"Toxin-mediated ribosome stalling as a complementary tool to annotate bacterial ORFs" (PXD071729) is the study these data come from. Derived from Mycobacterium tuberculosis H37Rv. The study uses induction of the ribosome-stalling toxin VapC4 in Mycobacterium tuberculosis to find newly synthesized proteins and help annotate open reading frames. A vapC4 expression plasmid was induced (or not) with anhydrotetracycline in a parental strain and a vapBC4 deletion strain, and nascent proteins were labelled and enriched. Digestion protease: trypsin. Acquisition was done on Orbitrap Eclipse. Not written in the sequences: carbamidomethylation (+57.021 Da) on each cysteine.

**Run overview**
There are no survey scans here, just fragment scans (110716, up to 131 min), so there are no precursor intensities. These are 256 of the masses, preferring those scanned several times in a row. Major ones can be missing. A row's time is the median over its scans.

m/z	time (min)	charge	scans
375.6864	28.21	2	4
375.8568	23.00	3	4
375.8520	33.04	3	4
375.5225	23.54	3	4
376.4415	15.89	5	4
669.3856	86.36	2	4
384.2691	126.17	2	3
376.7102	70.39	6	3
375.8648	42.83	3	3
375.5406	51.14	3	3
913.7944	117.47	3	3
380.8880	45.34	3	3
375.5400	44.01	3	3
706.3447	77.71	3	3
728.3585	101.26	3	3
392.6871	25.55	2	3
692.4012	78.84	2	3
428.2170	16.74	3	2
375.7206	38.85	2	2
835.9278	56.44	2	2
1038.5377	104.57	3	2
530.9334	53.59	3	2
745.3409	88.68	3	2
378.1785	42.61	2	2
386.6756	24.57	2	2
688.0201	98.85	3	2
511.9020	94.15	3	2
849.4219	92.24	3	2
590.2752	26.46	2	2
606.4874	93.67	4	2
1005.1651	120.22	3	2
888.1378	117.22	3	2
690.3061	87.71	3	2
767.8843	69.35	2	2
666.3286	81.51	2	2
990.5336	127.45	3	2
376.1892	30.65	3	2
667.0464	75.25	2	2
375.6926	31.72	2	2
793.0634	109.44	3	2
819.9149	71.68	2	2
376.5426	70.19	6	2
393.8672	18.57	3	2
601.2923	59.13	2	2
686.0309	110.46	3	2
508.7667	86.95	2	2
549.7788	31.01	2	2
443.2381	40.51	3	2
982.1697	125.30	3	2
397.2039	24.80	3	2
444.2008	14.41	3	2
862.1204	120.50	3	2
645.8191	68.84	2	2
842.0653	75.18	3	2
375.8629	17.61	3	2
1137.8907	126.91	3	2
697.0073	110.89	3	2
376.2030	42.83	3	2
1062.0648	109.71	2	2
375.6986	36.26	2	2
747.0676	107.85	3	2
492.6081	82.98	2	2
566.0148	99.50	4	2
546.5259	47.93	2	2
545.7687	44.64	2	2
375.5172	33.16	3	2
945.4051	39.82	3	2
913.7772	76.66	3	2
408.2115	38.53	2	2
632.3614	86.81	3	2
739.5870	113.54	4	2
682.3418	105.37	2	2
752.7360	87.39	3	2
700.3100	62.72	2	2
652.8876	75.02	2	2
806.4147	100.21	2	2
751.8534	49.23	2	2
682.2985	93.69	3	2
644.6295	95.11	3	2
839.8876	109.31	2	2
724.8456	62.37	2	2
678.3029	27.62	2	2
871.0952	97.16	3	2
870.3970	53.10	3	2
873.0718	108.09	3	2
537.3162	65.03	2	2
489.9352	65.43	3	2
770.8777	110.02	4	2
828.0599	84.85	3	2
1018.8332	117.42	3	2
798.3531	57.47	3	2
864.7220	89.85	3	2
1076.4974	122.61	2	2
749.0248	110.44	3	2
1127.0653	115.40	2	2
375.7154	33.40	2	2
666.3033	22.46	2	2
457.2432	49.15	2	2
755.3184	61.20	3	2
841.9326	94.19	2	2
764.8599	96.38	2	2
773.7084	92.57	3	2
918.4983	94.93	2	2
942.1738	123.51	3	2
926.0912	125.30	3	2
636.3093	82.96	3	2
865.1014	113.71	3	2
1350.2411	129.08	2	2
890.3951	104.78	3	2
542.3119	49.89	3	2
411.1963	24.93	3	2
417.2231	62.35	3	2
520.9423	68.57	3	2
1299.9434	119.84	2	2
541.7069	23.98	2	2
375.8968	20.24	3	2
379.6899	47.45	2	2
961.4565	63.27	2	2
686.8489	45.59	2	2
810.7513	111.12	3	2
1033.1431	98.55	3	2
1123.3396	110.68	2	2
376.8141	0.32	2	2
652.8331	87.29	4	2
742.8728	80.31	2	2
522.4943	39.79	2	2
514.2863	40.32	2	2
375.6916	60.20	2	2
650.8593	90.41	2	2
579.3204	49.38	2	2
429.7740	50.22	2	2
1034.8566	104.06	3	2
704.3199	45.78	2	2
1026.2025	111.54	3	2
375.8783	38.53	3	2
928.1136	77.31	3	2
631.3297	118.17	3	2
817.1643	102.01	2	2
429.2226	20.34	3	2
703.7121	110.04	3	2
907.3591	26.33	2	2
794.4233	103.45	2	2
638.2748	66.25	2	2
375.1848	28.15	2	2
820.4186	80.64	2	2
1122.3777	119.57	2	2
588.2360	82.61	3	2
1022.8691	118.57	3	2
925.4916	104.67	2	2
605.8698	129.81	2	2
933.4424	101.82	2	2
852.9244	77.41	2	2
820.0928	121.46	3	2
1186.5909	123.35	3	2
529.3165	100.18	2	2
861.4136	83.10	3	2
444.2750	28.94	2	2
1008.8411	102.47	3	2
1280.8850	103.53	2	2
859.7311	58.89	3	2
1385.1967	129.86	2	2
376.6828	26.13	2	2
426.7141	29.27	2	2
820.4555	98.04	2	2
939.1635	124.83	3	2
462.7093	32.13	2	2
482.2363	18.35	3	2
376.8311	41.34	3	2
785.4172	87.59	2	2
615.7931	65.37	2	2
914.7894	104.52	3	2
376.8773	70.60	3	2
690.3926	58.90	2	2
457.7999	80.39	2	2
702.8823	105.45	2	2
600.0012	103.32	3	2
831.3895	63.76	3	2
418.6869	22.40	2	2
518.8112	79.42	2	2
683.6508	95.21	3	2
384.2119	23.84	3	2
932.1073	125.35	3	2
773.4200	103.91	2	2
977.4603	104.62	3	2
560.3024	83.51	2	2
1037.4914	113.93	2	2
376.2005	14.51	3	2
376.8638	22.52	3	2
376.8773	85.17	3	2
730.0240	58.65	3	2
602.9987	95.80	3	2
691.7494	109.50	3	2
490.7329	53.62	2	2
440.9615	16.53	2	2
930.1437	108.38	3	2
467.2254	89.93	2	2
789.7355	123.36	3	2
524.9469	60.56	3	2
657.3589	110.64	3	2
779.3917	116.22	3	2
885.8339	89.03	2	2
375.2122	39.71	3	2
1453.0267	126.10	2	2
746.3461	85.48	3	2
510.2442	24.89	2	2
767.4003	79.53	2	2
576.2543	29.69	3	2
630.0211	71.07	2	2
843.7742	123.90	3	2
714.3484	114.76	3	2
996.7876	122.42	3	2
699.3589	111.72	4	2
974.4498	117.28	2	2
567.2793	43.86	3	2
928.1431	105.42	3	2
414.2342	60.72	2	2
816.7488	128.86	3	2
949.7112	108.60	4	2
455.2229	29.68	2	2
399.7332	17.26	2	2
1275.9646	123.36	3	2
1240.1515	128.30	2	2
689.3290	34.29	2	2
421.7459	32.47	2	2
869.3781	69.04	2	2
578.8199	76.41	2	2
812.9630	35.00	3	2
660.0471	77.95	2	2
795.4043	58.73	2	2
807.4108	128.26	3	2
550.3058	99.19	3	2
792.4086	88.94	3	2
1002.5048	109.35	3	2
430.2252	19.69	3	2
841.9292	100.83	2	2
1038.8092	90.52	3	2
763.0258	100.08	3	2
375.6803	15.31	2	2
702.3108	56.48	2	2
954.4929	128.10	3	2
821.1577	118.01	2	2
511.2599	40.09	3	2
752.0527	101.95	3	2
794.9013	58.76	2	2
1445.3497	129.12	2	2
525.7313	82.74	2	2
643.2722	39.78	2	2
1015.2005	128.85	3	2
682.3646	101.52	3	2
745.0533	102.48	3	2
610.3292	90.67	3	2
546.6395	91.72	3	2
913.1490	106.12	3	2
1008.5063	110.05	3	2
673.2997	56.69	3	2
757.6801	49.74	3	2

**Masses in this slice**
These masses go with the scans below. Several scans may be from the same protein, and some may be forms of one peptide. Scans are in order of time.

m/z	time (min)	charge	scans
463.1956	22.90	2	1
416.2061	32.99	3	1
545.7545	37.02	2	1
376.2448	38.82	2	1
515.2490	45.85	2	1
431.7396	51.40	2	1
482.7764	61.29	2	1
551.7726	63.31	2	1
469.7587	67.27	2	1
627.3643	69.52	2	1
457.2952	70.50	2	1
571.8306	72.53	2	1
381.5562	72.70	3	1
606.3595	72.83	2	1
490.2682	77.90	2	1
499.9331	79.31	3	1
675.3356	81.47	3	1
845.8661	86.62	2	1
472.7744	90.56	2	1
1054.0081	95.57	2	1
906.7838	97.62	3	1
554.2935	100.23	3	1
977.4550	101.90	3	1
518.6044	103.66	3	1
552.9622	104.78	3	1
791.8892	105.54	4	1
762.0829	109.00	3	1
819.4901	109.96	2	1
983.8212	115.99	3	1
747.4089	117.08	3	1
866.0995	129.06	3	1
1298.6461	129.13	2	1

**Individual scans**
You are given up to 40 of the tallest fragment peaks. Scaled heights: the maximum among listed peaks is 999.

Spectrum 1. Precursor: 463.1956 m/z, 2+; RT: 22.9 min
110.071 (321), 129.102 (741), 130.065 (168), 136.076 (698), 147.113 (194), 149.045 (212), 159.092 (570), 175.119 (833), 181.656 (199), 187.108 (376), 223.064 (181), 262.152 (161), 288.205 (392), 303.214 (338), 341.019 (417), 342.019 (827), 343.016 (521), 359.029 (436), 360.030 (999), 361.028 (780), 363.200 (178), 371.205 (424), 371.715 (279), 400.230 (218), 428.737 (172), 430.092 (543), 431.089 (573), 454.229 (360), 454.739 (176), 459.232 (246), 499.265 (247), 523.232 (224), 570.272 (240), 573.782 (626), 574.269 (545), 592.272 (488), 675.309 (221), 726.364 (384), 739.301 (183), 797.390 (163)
Fragment assignments:
159.092,W immonium
175.119,y1
262.152,y2
459.232,y5-CH4SO
523.232,y5
675.309,y7-CH4SO
739.301,y7
Rank 1: WTDGGM(ox)SR
Certainty: 90%
Also possible: none
Protein: Molybdopterin molybdenumtransferase 1 (moeA1, P9WJQ7)

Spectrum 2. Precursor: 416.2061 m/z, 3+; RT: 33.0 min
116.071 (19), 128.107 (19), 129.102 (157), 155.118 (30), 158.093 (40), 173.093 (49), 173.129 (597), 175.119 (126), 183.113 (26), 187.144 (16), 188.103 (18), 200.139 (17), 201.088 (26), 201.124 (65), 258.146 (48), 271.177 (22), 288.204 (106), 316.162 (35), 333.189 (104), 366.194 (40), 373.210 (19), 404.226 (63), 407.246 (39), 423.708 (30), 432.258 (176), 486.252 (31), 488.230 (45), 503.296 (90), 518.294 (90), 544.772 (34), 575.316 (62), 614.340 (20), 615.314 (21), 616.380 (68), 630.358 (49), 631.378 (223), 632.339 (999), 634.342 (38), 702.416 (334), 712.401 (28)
Fragment assignments:
158.093,y1-NH3
175.119,y1
366.194,y6^2
423.708,y7^2
488.230,y8^2
544.772,y9^2
Rank 1: GTLEDAEEARR
Certainty: 90%
Also possible: none
Protein: Antitoxin HigA1 (higA1, P9WJA7)

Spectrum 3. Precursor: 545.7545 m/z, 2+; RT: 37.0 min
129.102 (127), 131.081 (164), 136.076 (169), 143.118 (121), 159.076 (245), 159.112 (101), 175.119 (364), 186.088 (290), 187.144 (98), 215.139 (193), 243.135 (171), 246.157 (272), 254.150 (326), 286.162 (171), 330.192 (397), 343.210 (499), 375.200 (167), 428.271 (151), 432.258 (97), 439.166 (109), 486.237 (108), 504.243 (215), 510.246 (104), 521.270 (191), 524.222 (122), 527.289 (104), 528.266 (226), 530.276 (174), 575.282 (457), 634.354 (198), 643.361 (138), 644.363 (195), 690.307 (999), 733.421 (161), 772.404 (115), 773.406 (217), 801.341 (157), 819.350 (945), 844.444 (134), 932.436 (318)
Fragment assignments:
131.081,a2
159.076,b2
175.119,y1
187.144,TL-CO internal
215.139,TL internal
243.135,LE internal
246.157,y2
254.150,b3-H2O
375.200,y3
486.237,y4-H2O
504.243,y4
575.282,y5
690.307,y6
801.341,y7-H2O
819.350,y7
932.436,y8
Rank 1: GTLEDAEEAR
Certainty: 99%
Also possible: none
Protein: Antitoxin HigA1 (higA1, P9WJA7)

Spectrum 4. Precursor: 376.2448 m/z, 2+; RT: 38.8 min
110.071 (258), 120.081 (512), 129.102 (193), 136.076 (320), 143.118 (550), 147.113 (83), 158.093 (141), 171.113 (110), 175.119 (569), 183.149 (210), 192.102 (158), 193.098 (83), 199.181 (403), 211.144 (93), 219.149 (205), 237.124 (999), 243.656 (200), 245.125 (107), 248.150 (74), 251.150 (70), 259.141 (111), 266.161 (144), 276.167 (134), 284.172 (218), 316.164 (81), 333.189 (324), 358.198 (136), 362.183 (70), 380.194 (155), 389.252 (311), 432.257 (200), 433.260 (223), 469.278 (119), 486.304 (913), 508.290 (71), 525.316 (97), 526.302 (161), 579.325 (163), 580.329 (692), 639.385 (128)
Fragment assignments:
110.071,H immonium
129.102,y1-H2O
147.113,y1
199.181,a2
266.161,y2-H2O
284.172,y2
508.290,y5-NH3
525.316,y5
Rank 1: LLAIGHK
Certainty: 90%
Also possible: none
Protein: Antitoxin VapB28 (vapB28, P9WJ39)

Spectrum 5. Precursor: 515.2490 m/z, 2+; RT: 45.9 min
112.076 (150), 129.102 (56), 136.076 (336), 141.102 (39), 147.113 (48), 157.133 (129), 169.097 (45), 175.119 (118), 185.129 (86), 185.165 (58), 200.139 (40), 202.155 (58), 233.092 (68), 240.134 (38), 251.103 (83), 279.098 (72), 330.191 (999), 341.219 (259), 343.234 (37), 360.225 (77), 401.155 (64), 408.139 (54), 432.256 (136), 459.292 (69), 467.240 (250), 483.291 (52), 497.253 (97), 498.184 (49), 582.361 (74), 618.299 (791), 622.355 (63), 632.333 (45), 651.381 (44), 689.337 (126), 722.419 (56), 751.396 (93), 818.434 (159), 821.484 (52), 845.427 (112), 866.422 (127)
Fragment assignments: none
Rank 1: unknown

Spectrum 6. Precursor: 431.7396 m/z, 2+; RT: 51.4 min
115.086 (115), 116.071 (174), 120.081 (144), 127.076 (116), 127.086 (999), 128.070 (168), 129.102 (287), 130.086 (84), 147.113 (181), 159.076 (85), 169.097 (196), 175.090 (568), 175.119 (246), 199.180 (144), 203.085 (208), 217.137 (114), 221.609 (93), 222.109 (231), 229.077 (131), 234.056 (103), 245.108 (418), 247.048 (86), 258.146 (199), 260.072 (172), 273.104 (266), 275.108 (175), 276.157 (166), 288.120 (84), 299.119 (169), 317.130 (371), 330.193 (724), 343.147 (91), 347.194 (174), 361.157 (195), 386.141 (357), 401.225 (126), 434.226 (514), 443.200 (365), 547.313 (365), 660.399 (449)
Fragment assignments:
129.102,y1-H2O
130.086,y1-NH3
147.113,y1
175.090,a2
203.085,b2
258.146,y2-H2O
276.157,y2
288.120,SAE internal
347.194,y3
434.226,y4
547.313,y5
660.399,y6
Rank 1: AMLLSAEK
Certainty: 99%
Also possible: none
Protein: Probable enoyl-CoA hydratase EchA6 (echA6, P9WNP1)

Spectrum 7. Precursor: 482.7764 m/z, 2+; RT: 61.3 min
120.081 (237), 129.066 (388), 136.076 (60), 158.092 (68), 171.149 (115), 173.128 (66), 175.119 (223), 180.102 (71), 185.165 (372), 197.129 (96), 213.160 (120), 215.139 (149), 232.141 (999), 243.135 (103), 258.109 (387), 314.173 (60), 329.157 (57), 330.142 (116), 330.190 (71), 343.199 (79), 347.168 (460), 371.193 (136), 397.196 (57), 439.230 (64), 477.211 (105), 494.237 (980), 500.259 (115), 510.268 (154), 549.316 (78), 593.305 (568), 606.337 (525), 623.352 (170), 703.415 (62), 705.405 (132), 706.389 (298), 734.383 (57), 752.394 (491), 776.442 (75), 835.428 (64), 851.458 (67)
Fragment assignments:
136.076,Y immonium
158.092,y1-NH3
175.119,y1
185.165,a2
213.160,b2
439.230,y3
510.268,y4
623.352,y5
734.383,y6-H2O
752.394,y6
851.458,y7
Rank 1: LVELAYTR
Certainty: 99%
Also possible: none
Protein: Transcription-repair-coupling factor (mfd, P9WMQ5)
Probably co-isolated: VVDGDGQAVGGAFVR, charge 3, m/z 482.92; its peaks: b3 314.173, b4 371.193, y5 549.316, y6 606.337, y7 705.405, y8 776.442

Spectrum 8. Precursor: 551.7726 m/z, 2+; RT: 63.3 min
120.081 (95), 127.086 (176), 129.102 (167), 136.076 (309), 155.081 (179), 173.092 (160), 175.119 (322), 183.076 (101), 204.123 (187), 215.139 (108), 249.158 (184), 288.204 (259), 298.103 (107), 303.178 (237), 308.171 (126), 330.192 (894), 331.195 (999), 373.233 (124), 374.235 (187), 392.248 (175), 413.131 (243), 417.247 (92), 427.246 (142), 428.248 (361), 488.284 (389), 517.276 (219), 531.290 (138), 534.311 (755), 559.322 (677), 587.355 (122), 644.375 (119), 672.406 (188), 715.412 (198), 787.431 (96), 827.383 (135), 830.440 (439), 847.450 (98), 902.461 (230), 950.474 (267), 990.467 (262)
Fragment assignments:
173.092,a2
175.119,y1
183.076,b2-H2O
288.204,y2
298.103,b3-H2O
413.131,b4-H2O
417.247,y3
488.284,y4
559.322,y5
672.406,y6
787.431,y7
902.461,y8
Rank 1: EADDLAAELR
Certainty: 99%
Also possible: none
Protein: Transcription-repair-coupling factor (mfd, P9WMQ5)
Probably co-isolated: ICDALLDGAR, charge 2, m/z 552.28; its peaks: y3 303.178, y5 531.290, y6 644.375, y7 715.412, y8 830.440, y9 990.467

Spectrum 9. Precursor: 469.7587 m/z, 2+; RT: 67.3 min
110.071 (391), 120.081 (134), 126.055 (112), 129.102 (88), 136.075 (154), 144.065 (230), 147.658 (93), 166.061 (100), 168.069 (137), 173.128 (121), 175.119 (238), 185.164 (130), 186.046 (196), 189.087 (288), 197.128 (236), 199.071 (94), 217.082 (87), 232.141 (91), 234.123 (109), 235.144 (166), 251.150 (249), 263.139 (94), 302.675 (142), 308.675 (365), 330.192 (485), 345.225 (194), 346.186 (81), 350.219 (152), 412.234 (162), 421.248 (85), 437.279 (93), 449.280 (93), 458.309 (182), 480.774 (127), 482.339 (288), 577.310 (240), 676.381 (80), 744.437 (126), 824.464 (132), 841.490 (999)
Fragment assignments:
120.081,F immonium
136.075,Y immonium
175.119,y1
235.144,a2
263.139,b2
577.310,y5
676.381,y6
Rank 1: VYVPFGTR
Certainty: 90%
Also possible: none
Protein: proline dehydrogenase (Rv1188, O50444)
Probably co-isolated: DTVIHPGTQLLGR, charge 3, m/z 469.60; its peaks: b2 217.082, y2 232.141, y3 345.225, y4 458.309, y7 744.437, y8 841.490

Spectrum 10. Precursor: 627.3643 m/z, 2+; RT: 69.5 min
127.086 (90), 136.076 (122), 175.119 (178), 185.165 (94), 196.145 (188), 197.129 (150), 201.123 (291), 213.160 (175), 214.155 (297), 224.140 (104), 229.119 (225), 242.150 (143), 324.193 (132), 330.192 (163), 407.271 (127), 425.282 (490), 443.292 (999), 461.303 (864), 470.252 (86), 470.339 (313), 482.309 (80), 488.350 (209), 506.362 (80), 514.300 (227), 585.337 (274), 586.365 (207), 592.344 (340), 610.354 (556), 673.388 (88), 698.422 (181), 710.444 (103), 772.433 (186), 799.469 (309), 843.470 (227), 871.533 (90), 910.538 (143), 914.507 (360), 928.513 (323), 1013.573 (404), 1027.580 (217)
Fragment assignments:
175.119,y1
482.309,y4
772.433,b8
Rank 1: ATTATVQVPIPR
Certainty: 60%
Also possible: none
Protein: Transcription-repair-coupling factor (mfd, P9WMQ5), if the peptide is right
Probably co-isolated: EVVETLAPIER, charge 2, m/z 628.35; its peaks: b2 229.119, y4 514.300, y5 585.337, y6 698.422, y7 799.469, y8 928.513, y9 1027.580

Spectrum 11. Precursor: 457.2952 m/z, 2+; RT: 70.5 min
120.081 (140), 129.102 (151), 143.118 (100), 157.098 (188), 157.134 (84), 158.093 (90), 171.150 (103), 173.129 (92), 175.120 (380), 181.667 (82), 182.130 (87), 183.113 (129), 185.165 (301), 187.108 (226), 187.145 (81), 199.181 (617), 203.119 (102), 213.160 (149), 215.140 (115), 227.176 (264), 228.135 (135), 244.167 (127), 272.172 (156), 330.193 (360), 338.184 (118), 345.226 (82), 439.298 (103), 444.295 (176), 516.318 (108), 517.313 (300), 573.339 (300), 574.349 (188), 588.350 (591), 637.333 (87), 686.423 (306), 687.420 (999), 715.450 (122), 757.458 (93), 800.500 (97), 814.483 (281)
Fragment assignments:
158.093,y1-NH3
175.120,y1
185.165,LV-CO internal
199.181,a2
213.160,LV internal
227.176,b2
517.313,y5
588.350,y6
687.420,y7
800.500,y8
Rank 1: LLVASALAR
Certainty: 99%
Also possible: none
Protein: Transcription-repair-coupling factor (mfd, P9WMQ5)

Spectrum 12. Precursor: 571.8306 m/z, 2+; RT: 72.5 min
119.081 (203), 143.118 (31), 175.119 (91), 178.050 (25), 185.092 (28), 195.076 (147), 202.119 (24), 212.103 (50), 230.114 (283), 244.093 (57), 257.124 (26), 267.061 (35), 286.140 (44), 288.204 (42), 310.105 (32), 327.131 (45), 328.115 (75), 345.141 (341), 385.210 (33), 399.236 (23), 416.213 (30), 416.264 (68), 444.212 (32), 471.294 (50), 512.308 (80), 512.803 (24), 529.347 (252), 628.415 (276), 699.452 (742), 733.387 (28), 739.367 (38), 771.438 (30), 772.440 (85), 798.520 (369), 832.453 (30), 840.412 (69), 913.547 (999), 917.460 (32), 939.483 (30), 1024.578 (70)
Fragment assignments:
175.119,y1
202.119,a2
212.103,b2-H2O
230.114,b2
244.093,QD internal
286.140,DVA internal
288.204,y2
327.131,b3-H2O
328.115,b3-NH3
345.141,b3
385.210,DVAV internal
399.236,y3-NH3
416.213,a4
416.264,y3
444.212,b4
529.347,y4
628.415,y5
699.452,y6
798.520,y7
913.547,y8
1024.578,y9-NH3
Rank 1: TQDVAVLQLR
Certainty: 99%
Also possible: none
Protein: Serine protease, putative (MT0133, L7N4F0)

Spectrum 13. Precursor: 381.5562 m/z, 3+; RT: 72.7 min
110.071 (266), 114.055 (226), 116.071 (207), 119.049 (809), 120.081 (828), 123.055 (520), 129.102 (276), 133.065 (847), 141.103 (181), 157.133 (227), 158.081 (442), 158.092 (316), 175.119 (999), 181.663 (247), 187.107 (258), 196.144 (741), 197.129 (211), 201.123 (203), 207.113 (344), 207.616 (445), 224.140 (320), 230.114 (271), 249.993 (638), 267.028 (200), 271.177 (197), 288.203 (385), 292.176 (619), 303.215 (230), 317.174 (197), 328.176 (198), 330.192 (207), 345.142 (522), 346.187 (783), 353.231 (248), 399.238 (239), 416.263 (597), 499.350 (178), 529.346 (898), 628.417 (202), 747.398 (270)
Same neutral mass as scan 12, at another charge and at about the same time. Shared peaks include that scan's b2, b3, y1, y2, y3, y4 and y5.
Fragment assignments:
158.092,y1-NH3
175.119,y1
230.114,b2
271.177,y2-NH3
288.203,y2
345.142,b3
399.238,y3-NH3
416.263,y3
529.346,y4
628.417,y5
Rank 1: TQDVAVLQLR
Certainty: 99%
Also possible: none
Protein: Serine protease, putative (MT0133, L7N4F0)

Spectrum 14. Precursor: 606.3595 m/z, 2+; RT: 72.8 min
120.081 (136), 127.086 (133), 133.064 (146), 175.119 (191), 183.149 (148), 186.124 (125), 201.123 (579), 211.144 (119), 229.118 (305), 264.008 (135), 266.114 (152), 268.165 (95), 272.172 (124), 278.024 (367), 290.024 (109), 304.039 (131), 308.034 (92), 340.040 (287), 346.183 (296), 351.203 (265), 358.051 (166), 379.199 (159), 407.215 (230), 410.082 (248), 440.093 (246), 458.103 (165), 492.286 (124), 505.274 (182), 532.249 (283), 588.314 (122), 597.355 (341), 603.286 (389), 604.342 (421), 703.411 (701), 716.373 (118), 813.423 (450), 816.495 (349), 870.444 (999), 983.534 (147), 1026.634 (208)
Fragment assignments:
175.119,y1
266.114,b3-NH3
268.165,GPL internal
379.199,b4-NH3
492.286,b5-NH3
505.274,y5
597.355,prec-H2O^2
604.342,y6
703.411,y7
816.495,y8
1026.634,y10
Rank 1: QGPLLVVTATGR
Certainty: 99%
Also possible: none
Protein: Transcription-repair-coupling factor (mfd, P9WMQ5)
Probably co-isolated: DLIGPLAADGNR, charge 2, m/z 606.32; its peaks: b2 229.118, y3 346.183, y5 532.249, y6 603.286, y7 716.373, y8 813.423, y9 870.444, y10 983.534

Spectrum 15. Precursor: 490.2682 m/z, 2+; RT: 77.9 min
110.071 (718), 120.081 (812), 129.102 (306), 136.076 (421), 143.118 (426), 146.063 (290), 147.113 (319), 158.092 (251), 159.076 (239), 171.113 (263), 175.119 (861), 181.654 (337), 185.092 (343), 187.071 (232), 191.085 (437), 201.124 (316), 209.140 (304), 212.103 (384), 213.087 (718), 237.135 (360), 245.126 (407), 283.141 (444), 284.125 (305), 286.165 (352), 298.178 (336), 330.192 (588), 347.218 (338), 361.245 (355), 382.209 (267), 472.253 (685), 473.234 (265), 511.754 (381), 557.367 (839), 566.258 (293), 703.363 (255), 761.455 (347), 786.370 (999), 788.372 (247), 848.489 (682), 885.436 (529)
Fragment assignments:
120.081,F immonium
129.102,y1-H2O
147.113,y1
191.085,a2
298.178,PVT internal
361.245,y3
557.367,y5
761.455,y7
848.489,y8
Rank 1: MSGFPVTIK
Certainty: 99%
Also possible: none
Protein: Transcription-repair-coupling factor (mfd, P9WMQ5)

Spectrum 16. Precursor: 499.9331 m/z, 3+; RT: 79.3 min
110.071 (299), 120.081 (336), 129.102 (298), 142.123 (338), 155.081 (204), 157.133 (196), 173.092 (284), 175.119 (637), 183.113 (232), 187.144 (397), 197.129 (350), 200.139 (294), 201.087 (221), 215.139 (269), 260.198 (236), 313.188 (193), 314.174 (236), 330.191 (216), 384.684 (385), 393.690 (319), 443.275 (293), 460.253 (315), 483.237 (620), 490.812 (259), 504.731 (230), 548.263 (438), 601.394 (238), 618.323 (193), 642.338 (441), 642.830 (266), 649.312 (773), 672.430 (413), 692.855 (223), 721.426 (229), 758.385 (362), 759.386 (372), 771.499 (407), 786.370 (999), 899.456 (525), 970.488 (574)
Fragment assignments:
110.071,H immonium
155.081,TA-H2O internal
173.092,TA internal
175.119,y1
187.144,a2
197.129,b2-H2O
201.087,AE internal
215.139,b2
314.174,AEI internal
384.684,y7-H2O^2
393.690,y7^2
548.263,y5
642.338,y12^2
649.312,y6
692.855,y13^2
786.370,y7
899.456,y8
970.488,y9
Rank 1: LTAEIALHTGMANR
Certainty: 99%
Also possible: none
Protein: Probable enoyl-CoA hydratase EchA6 (echA6, P9WNP1)

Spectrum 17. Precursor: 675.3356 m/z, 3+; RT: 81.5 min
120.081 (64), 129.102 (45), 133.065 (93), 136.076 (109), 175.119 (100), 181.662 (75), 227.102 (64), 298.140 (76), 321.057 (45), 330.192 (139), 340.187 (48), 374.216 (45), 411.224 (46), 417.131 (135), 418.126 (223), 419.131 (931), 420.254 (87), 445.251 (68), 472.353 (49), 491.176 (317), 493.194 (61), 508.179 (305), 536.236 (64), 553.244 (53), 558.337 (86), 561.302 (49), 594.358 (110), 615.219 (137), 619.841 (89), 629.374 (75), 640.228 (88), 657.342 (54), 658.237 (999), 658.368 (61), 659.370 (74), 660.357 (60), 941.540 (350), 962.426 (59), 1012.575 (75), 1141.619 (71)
Fragment assignments:
136.076,Y immonium
175.119,y1
374.216,y4
445.251,y5
558.337,y6
629.374,y7
Rank 1: TPGNGQVYDVNSYALAAAGR
Certainty: 90%
Also possible: none
Protein: Molybdopterin molybdenumtransferase 1 (moeA1, P9WJQ7)

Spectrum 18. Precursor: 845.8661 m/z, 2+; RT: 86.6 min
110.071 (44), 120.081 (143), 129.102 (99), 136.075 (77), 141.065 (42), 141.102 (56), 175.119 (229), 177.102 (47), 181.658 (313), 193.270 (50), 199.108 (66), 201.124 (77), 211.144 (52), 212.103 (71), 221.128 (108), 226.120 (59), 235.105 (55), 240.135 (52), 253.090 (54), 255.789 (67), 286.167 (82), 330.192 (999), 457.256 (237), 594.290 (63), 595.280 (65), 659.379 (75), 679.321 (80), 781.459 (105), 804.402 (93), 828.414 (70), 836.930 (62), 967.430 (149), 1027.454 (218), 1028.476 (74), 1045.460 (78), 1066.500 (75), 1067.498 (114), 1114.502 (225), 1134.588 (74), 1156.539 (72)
Fragment assignments: none
Rank 1: unidentified

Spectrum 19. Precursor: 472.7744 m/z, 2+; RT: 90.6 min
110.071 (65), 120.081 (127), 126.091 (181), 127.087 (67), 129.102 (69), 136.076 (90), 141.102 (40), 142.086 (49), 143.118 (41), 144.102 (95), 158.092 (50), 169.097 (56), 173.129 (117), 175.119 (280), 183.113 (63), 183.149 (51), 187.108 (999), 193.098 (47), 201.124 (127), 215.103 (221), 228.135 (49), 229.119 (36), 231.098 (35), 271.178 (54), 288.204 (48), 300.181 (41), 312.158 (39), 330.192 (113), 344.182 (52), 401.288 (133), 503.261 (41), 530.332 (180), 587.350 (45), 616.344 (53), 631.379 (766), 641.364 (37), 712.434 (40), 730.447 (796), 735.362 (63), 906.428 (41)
Fragment assignments:
158.092,y1-NH3
173.129,VT-CO internal
175.119,y1
183.113,VT-H2O internal
187.108,a2
201.124,VT internal
215.103,b2
231.098,TE internal
271.178,y2-NH3
288.204,y2
344.182,TEL internal
401.288,y3
530.332,y4
631.379,y5
712.434,y6-H2O
730.447,y6
Rank 1: DVVTELLR
Certainty: 99%
Also possible: none
Protein: Antitoxin VapB41 (vapB41, P9WJ21)

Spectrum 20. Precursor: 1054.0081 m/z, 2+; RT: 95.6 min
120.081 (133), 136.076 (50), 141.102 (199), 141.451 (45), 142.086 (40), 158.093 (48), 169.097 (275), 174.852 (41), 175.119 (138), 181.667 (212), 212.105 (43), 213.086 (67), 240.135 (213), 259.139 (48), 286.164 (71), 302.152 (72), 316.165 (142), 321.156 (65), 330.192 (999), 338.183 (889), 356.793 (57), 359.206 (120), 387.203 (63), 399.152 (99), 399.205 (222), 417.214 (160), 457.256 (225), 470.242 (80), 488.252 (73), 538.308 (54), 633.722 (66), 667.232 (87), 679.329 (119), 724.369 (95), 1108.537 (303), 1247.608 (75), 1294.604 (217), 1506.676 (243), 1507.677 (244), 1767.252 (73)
Fragment assignments:
120.081,F immonium
136.076,Y immonium
141.102,a2
158.093,y1-NH3
169.097,b2
175.119,y1
213.086,PD internal
240.135,b3
316.165,PAF internal
321.156,y2-NH3
338.183,y2
359.206,a4
387.203,b4
399.152,PDAD internal
417.214,PAFT internal
470.242,b5-H2O
488.252,b5
724.369,y6
1108.537,y10
1294.604,y12
1506.676,y14
1507.677,y14 isotope
Rank 1: APAFTLPDADGNNVSLADYR
Certainty: 99%
Also possible: none
Protein: Putative peroxiredoxin Rv2521 (bcp, P9WIE1)

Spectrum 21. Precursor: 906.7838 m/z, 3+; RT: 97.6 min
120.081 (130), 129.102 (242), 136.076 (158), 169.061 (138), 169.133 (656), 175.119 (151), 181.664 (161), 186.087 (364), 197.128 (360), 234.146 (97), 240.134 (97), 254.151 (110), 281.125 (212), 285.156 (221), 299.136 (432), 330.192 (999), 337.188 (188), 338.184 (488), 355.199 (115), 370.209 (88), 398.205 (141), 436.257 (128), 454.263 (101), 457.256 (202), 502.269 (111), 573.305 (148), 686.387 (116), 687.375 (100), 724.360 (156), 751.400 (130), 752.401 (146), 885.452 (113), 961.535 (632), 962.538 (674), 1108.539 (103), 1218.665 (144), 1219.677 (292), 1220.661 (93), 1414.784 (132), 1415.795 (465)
Against scan 20, this peptide measures about 611.33 Da heavier. The peaks in common include that scan's y1, y2, y6 and y10.
Fragment assignments:
120.081,F immonium
136.076,Y immonium
175.119,y1
197.128,b2-H2O
338.184,y2
724.360,y6
1108.539,y10
Rank 1: LTPGDKAPAFTLPDADGNNVSLADYR
Certainty: 60%
Also possible: none
Protein: Putative peroxiredoxin Rv2521 (bcp, P9WIE1), if the peptide is right
Probably co-isolated: NSPVPVGTVPIYQALEK, charge 2, m/z 906.50; its peaks: b3 299.136, b4 398.205, y6 751.400, y8 961.535, y11 1218.665

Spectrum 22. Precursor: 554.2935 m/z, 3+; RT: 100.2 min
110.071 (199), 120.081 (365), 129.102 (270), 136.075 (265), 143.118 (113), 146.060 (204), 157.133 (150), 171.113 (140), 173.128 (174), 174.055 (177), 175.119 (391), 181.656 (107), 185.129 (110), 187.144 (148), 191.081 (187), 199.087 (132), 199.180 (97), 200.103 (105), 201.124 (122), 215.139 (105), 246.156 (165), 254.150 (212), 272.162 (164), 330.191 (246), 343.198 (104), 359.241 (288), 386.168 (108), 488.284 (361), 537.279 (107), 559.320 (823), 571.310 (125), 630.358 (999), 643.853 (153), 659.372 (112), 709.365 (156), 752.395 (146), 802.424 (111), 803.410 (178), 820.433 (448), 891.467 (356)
Fragment assignments:
143.118,a2
157.133,LA-CO internal
171.113,b2
175.119,y1
185.129,LA internal
187.144,TL-CO internal
200.103,AQ internal
215.139,TL internal
246.156,y2
254.150,b3-H2O
272.162,b3
343.198,GTLA internal
359.241,y3
386.168,ADAQ internal
488.284,y4
559.320,y5
571.310,b6
630.358,y6
752.395,b8-H2O
802.424,y7-H2O
803.410,y7-NH3
820.433,y7
891.467,y8
Rank 1: IGTLADAQAW(kyn)AAEIAR
Certainty: 90%
Also possible: none
Protein: Probable enoyl-CoA hydratase EchA6 (echA6, P9WNP1)

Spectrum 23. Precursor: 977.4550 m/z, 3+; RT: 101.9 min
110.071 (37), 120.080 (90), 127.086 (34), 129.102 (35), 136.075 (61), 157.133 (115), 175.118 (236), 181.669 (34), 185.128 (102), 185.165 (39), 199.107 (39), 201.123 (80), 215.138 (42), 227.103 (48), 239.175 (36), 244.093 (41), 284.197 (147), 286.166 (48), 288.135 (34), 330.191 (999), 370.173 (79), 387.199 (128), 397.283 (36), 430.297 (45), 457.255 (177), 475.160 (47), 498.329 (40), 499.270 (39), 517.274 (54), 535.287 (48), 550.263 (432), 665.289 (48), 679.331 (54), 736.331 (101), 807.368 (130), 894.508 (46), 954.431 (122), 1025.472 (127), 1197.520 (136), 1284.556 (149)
Fragment assignments:
120.080,F immonium
136.075,Y immonium
157.133,a2
175.118,y1
185.128,b2
201.123,LS internal
215.138,LT internal
244.093,GAD internal
284.197,b3
370.173,y3-NH3
387.199,y3
397.283,b4
498.329,b5
550.263,y4
665.289,y5
736.331,y6
807.368,y7
894.508,b10-H2O
954.431,y8
1025.472,y9
1197.520,y11
1284.556,y12
Rank 1: AIVLTGQGTAFCAGADLSGDAFAADYPDR
Certainty: 99%
Also possible: none
Protein: Probable enoyl-CoA hydratase EchA6 (echA6, P9WNP1)

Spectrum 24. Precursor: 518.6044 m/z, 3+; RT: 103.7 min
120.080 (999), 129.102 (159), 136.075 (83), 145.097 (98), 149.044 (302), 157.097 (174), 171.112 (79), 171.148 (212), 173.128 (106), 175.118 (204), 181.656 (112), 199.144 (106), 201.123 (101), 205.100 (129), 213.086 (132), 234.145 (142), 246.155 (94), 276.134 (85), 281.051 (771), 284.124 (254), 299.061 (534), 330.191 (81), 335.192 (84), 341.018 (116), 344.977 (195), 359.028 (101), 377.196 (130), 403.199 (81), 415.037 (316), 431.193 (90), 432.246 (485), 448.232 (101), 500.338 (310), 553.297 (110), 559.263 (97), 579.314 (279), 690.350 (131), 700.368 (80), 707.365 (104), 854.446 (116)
Fragment assignments:
120.080,F immonium
129.102,y1-H2O
171.148,a2
199.144,b2
234.145,y2
284.124,APD internal
335.192,y3
431.193,PDAF internal
432.246,y4
553.297,b6
579.314,y5
690.350,y6-NH3
700.368,b7
707.365,y6
854.446,y7
Rank 1: VVAPDAFFQFPTSK
Certainty: 99%
Also possible: none
Protein: Probable enoyl-CoA hydratase EchA6 (echA6, P9WNP1)

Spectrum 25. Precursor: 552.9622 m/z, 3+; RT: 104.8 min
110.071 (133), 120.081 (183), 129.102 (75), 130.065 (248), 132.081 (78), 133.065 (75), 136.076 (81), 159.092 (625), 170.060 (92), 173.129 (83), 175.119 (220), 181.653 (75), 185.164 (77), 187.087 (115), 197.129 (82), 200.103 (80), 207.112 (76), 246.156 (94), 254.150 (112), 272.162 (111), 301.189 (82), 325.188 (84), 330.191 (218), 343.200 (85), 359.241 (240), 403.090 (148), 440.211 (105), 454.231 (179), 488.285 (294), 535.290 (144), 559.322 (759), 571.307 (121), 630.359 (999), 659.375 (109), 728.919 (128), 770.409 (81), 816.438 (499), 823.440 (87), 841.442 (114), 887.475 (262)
Compared with scan 22, the neutral mass is about 3.99 Da lighter. The peaks in common include scan 22's b3, b6, y1, y2, y3, y4, y5 and y6. Shifted by that mass: scan 22's y7 to 816.438, y8 to 887.475.
Fragment assignments:
159.092,W immonium
175.119,y1
200.103,AQ internal
246.156,y2
254.150,b3-H2O
272.162,b3
343.200,GTLA internal
359.241,y3
488.285,y4
559.322,y5
571.307,b6
630.359,y6
770.409,b8
816.438,y7
823.440,b9-H2O
841.442,b9
887.475,y8
Rank 1: IGTLADAQAWAAEIAR
Certainty: 98%
Also possible: none
Protein: Probable enoyl-CoA hydratase EchA6 (echA6, P9WNP1)

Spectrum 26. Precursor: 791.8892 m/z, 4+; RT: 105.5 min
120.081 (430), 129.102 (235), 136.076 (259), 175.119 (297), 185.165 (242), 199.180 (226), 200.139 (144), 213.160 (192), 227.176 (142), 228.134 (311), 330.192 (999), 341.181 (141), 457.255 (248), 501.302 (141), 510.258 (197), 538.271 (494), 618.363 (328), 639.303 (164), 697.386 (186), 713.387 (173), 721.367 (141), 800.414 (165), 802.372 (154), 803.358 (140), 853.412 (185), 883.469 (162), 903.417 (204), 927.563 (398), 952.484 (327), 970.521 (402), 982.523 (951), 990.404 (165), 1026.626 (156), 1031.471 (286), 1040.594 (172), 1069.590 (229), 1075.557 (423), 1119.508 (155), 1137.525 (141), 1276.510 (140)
Fragment assignments:
120.081,F immonium
129.102,y1-H2O
457.255,y8^2
501.302,y4
713.387,y6
800.414,y7
970.521,y9
1069.590,y10
Rank 1: QACDFRDNLGDFTTAGLNVVGISPDKPEK
Certainty: 60%
Also possible: none
Protein: Putative peroxiredoxin Rv2521 (bcp, P9WIE1), if the peptide is right

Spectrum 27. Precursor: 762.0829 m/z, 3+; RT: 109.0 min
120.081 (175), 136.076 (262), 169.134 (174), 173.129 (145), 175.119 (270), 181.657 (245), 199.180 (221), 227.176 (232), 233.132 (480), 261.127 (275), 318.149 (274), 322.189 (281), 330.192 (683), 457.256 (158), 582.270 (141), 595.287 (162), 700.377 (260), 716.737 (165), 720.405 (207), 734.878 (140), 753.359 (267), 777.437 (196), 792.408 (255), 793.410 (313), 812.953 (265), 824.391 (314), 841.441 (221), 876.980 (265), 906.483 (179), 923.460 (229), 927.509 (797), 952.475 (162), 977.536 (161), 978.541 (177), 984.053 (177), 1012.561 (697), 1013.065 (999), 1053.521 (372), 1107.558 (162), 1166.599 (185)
Fragment assignments:
175.119,y1
233.132,a2
261.127,b2
318.149,b3
777.437,y13^2
812.953,y14^2
876.980,y15^2
927.509,y7
984.053,y17^2
1012.561,y18^2
1013.065,y18^2 isotope
Rank 1: M(ox)IGITQAEAVLTIELQRPER
Certainty: 90%
Also possible: none
Protein: Probable enoyl-CoA hydratase EchA6 (echA6, P9WNP1)

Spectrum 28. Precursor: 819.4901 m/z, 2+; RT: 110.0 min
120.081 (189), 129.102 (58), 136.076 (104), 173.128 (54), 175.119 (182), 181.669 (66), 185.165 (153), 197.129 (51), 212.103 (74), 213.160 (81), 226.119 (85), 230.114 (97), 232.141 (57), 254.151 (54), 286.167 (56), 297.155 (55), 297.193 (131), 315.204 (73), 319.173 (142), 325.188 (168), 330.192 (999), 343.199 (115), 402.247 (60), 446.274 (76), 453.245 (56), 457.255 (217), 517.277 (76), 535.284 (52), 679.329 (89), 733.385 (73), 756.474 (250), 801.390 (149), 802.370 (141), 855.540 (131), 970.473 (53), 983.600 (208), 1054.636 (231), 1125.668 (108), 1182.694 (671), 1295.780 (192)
Fragment assignments:
175.119,y1
212.103,b3-H2O
230.114,b3
232.141,y2
315.204,a4
325.188,b4-H2O
343.199,b4
402.247,y4
756.474,y8
855.540,y9
983.600,y10
1054.636,y11
1125.668,y12
1182.694,y13
1295.780,y14
Rank 1: AGTIIGAAQVGLLAAVGR
Certainty: 99%
Also possible: none
Protein: Molybdopterin molybdenumtransferase 1 (moeA1, P9WJQ7)

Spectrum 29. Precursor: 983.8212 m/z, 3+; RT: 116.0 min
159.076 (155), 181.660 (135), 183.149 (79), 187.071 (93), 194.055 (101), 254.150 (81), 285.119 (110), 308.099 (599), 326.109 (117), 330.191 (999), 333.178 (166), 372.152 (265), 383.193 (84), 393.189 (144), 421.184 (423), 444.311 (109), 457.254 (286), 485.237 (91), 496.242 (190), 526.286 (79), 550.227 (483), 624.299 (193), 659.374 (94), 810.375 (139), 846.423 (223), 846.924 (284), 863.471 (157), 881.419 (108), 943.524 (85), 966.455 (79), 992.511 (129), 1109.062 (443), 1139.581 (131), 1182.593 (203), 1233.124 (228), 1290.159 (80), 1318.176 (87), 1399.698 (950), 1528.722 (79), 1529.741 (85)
Fragment assignments:
159.076,a2
187.071,b2
333.178,y3
372.152,b4
485.237,b5
496.242,y4
526.286,PLLSD internal
624.299,y6
810.375,y7
846.423,y15^2
846.924,y15^2 isotope
881.419,y8
1109.062,y20^2
1182.593,y21^2
1233.124,y22^2
1318.176,y24^2
Rank 1: DAQGLTFPLLSDPDREVLTAWGAYGEK
Certainty: 90%
Also possible: none
Protein: Putative peroxiredoxin Rv2521 (bcp, P9WIE1)

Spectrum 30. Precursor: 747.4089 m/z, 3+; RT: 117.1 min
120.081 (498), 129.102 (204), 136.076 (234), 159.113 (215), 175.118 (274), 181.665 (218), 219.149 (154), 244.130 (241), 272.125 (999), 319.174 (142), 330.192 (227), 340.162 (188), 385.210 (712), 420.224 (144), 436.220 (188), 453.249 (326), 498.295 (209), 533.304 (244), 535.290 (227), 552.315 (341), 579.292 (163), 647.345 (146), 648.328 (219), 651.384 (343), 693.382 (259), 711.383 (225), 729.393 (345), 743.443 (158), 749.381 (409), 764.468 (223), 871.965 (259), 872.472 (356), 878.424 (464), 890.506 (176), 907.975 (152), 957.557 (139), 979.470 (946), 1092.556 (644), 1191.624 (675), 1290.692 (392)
Fragment assignments:
175.118,y1
244.130,a3
272.125,b3
319.174,y3
340.162,PGAN internal
385.210,b4
420.224,y4
453.249,PGANL internal
498.295,b5
533.304,y5
552.315,PGANLV internal
648.328,y6
693.382,y13-H2O^2
749.381,y7
871.965,y17^2
872.472,y17^2 isotope
878.424,y8
979.470,y9
1092.556,y10
1191.624,y11
1290.692,y12
Rank 1: DGVIIPGANLVVITETDLTGSR
Certainty: 99%
Also possible: none
Protein: Transcription-repair-coupling factor (mfd, P9WMQ5)

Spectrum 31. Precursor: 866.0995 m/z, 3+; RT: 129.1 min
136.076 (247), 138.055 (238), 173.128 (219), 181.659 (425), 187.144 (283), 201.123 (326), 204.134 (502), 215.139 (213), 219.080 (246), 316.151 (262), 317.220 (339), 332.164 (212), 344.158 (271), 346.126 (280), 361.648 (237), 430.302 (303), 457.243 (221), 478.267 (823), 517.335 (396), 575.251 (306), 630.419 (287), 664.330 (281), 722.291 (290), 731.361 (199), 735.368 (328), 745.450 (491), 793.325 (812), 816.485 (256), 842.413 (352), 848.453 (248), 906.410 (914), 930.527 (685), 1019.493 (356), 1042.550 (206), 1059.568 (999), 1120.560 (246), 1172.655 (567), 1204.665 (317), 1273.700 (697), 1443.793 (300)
Fragment assignments:
136.076,Y immonium
173.128,a2
201.123,b2
316.151,b3
478.267,y4
664.330,y6
735.368,y7
848.453,y8
Rank 1: SIDFPLGDDLAGYIAEAIAADPSFK
Certainty: 90%
Also possible: none
Protein: Antitoxin HigA1 (higA1, P9WJA7)
Probably co-isolated: AM(ox)LQDM(ox)AILTGGQVISEEVGLTLENADLSLLGK, charge 4, m/z 866.20; its peaks: y2 204.134, b2 219.080, y3 317.220, b3 332.164, y4 430.302, y5 517.335, b5 575.251, y6 630.419, b6 722.291, y7 745.450, b7 793.325, y8 816.485, b8 906.410, y9 930.527, b9 1019.493, y10 1059.568, y11 1172.655, y12 1273.700

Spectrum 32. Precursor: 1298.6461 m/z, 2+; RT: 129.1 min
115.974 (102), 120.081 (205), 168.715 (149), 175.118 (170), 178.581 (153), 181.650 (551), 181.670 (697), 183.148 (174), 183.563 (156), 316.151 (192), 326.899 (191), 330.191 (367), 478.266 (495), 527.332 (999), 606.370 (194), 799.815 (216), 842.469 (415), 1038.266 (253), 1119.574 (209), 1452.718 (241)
Fragment assignments:
120.081,F immonium
316.151,b3
478.266,y4
1119.574,y11
1452.718,y14
Rank 1: SIDFPLGDDLAGYIAEAIAADPSFK
Certainty: 60%
Also possible: none
Protein: Antitoxin HigA1 (higA1, P9WJA7), if the peptide is right

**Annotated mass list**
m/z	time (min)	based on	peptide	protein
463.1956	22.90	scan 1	WTDGGM(ox)SR	moeA1
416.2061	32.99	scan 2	GTLEDAEEARR	higA1
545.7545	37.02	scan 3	GTLEDAEEAR	higA1
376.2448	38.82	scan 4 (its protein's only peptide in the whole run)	LLAIGHK	vapB28 (rests on one peptide)
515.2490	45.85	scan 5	unknown	-
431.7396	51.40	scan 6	AMLLSAEK	echA6
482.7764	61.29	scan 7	LVELAYTR	mfd
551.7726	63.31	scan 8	EADDLAAELR	mfd
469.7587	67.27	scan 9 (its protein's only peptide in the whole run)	VYVPFGTR	proline dehydrogenase (O50444) (rests on one peptide)
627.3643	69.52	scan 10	ATTATVQVPIPR (uncertain)	mfd, if the peptide is right
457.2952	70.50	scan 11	LLVASALAR	mfd
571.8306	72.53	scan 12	TQDVAVLQLR	Serine protease, putative (L7N4F0)
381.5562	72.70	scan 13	TQDVAVLQLR	Serine protease, putative (L7N4F0)
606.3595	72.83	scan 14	QGPLLVVTATGR	mfd
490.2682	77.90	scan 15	MSGFPVTIK	mfd
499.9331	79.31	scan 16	LTAEIALHTGMANR	echA6
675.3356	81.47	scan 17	TPGNGQVYDVNSYALAAAGR	moeA1
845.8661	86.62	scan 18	unknown	-
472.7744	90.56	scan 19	DVVTELLR	vapB41
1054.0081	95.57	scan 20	APAFTLPDADGNNVSLADYR	bcp
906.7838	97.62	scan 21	LTPGDKAPAFTLPDADGNNVSLADYR (uncertain)	bcp, if the peptide is right
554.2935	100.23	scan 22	IGTLADAQAW(kyn)AAEIAR	echA6
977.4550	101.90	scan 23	AIVLTGQGTAFCAGADLSGDAFAADYPDR	echA6
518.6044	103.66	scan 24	VVAPDAFFQFPTSK	echA6
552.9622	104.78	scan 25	IGTLADAQAWAAEIAR	echA6
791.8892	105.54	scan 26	QACDFRDNLGDFTTAGLNVVGISPDKPEK (uncertain)	bcp, if the peptide is right
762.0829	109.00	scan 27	M(ox)IGITQAEAVLTIELQRPER	echA6
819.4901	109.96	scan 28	AGTIIGAAQVGLLAAVGR	moeA1
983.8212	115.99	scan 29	DAQGLTFPLLSDPDREVLTAWGAYGEK	bcp
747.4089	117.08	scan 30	DGVIIPGANLVVITETDLTGSR	mfd
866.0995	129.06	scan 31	SIDFPLGDDLAGYIAEAIAADPSFK	higA1
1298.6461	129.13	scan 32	SIDFPLGDDLAGYIAEAIAADPSFK (uncertain)	higA1, if the peptide is right

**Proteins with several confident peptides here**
- Scans 1, 17 and 28: 3 peptides of Molybdopterin molybdenumtransferase 1 (moeA1, P9WJQ7). These scans cover residues 129-136, 165-182 and 208-227 of its 426 residues.
- Scans 2, 3 and 31: 3 peptides of Antitoxin HigA1 (higA1, P9WJA7). These scans cover residues 2-37 of its 149 residues. Scan 32 may belong here too.
- Scans 6, 16, 22, 23, 24, 25 and 27: 6 peptides of Probable enoyl-CoA hydratase EchA6 (echA6, P9WNP1). These scans cover residues 1-20, 46-74, 112-125 and 149-186 of its 243 residues.
- Scans 7, 8, 11, 14, 15 and 30: 6 peptides of Transcription-repair-coupling factor (mfd, P9WMQ5). These scans cover residues 50-80, 171-178, 475-496 and 721-729 of its 1234 residues. Scan 10 may belong here too.
- Scans 20 and 29: 2 peptides of Putative peroxiredoxin Rv2521 (bcp, P9WIE1). These scans cover residues 13-32 and 86-112 of its 157 residues. Scans 21 and 26 may belong here too.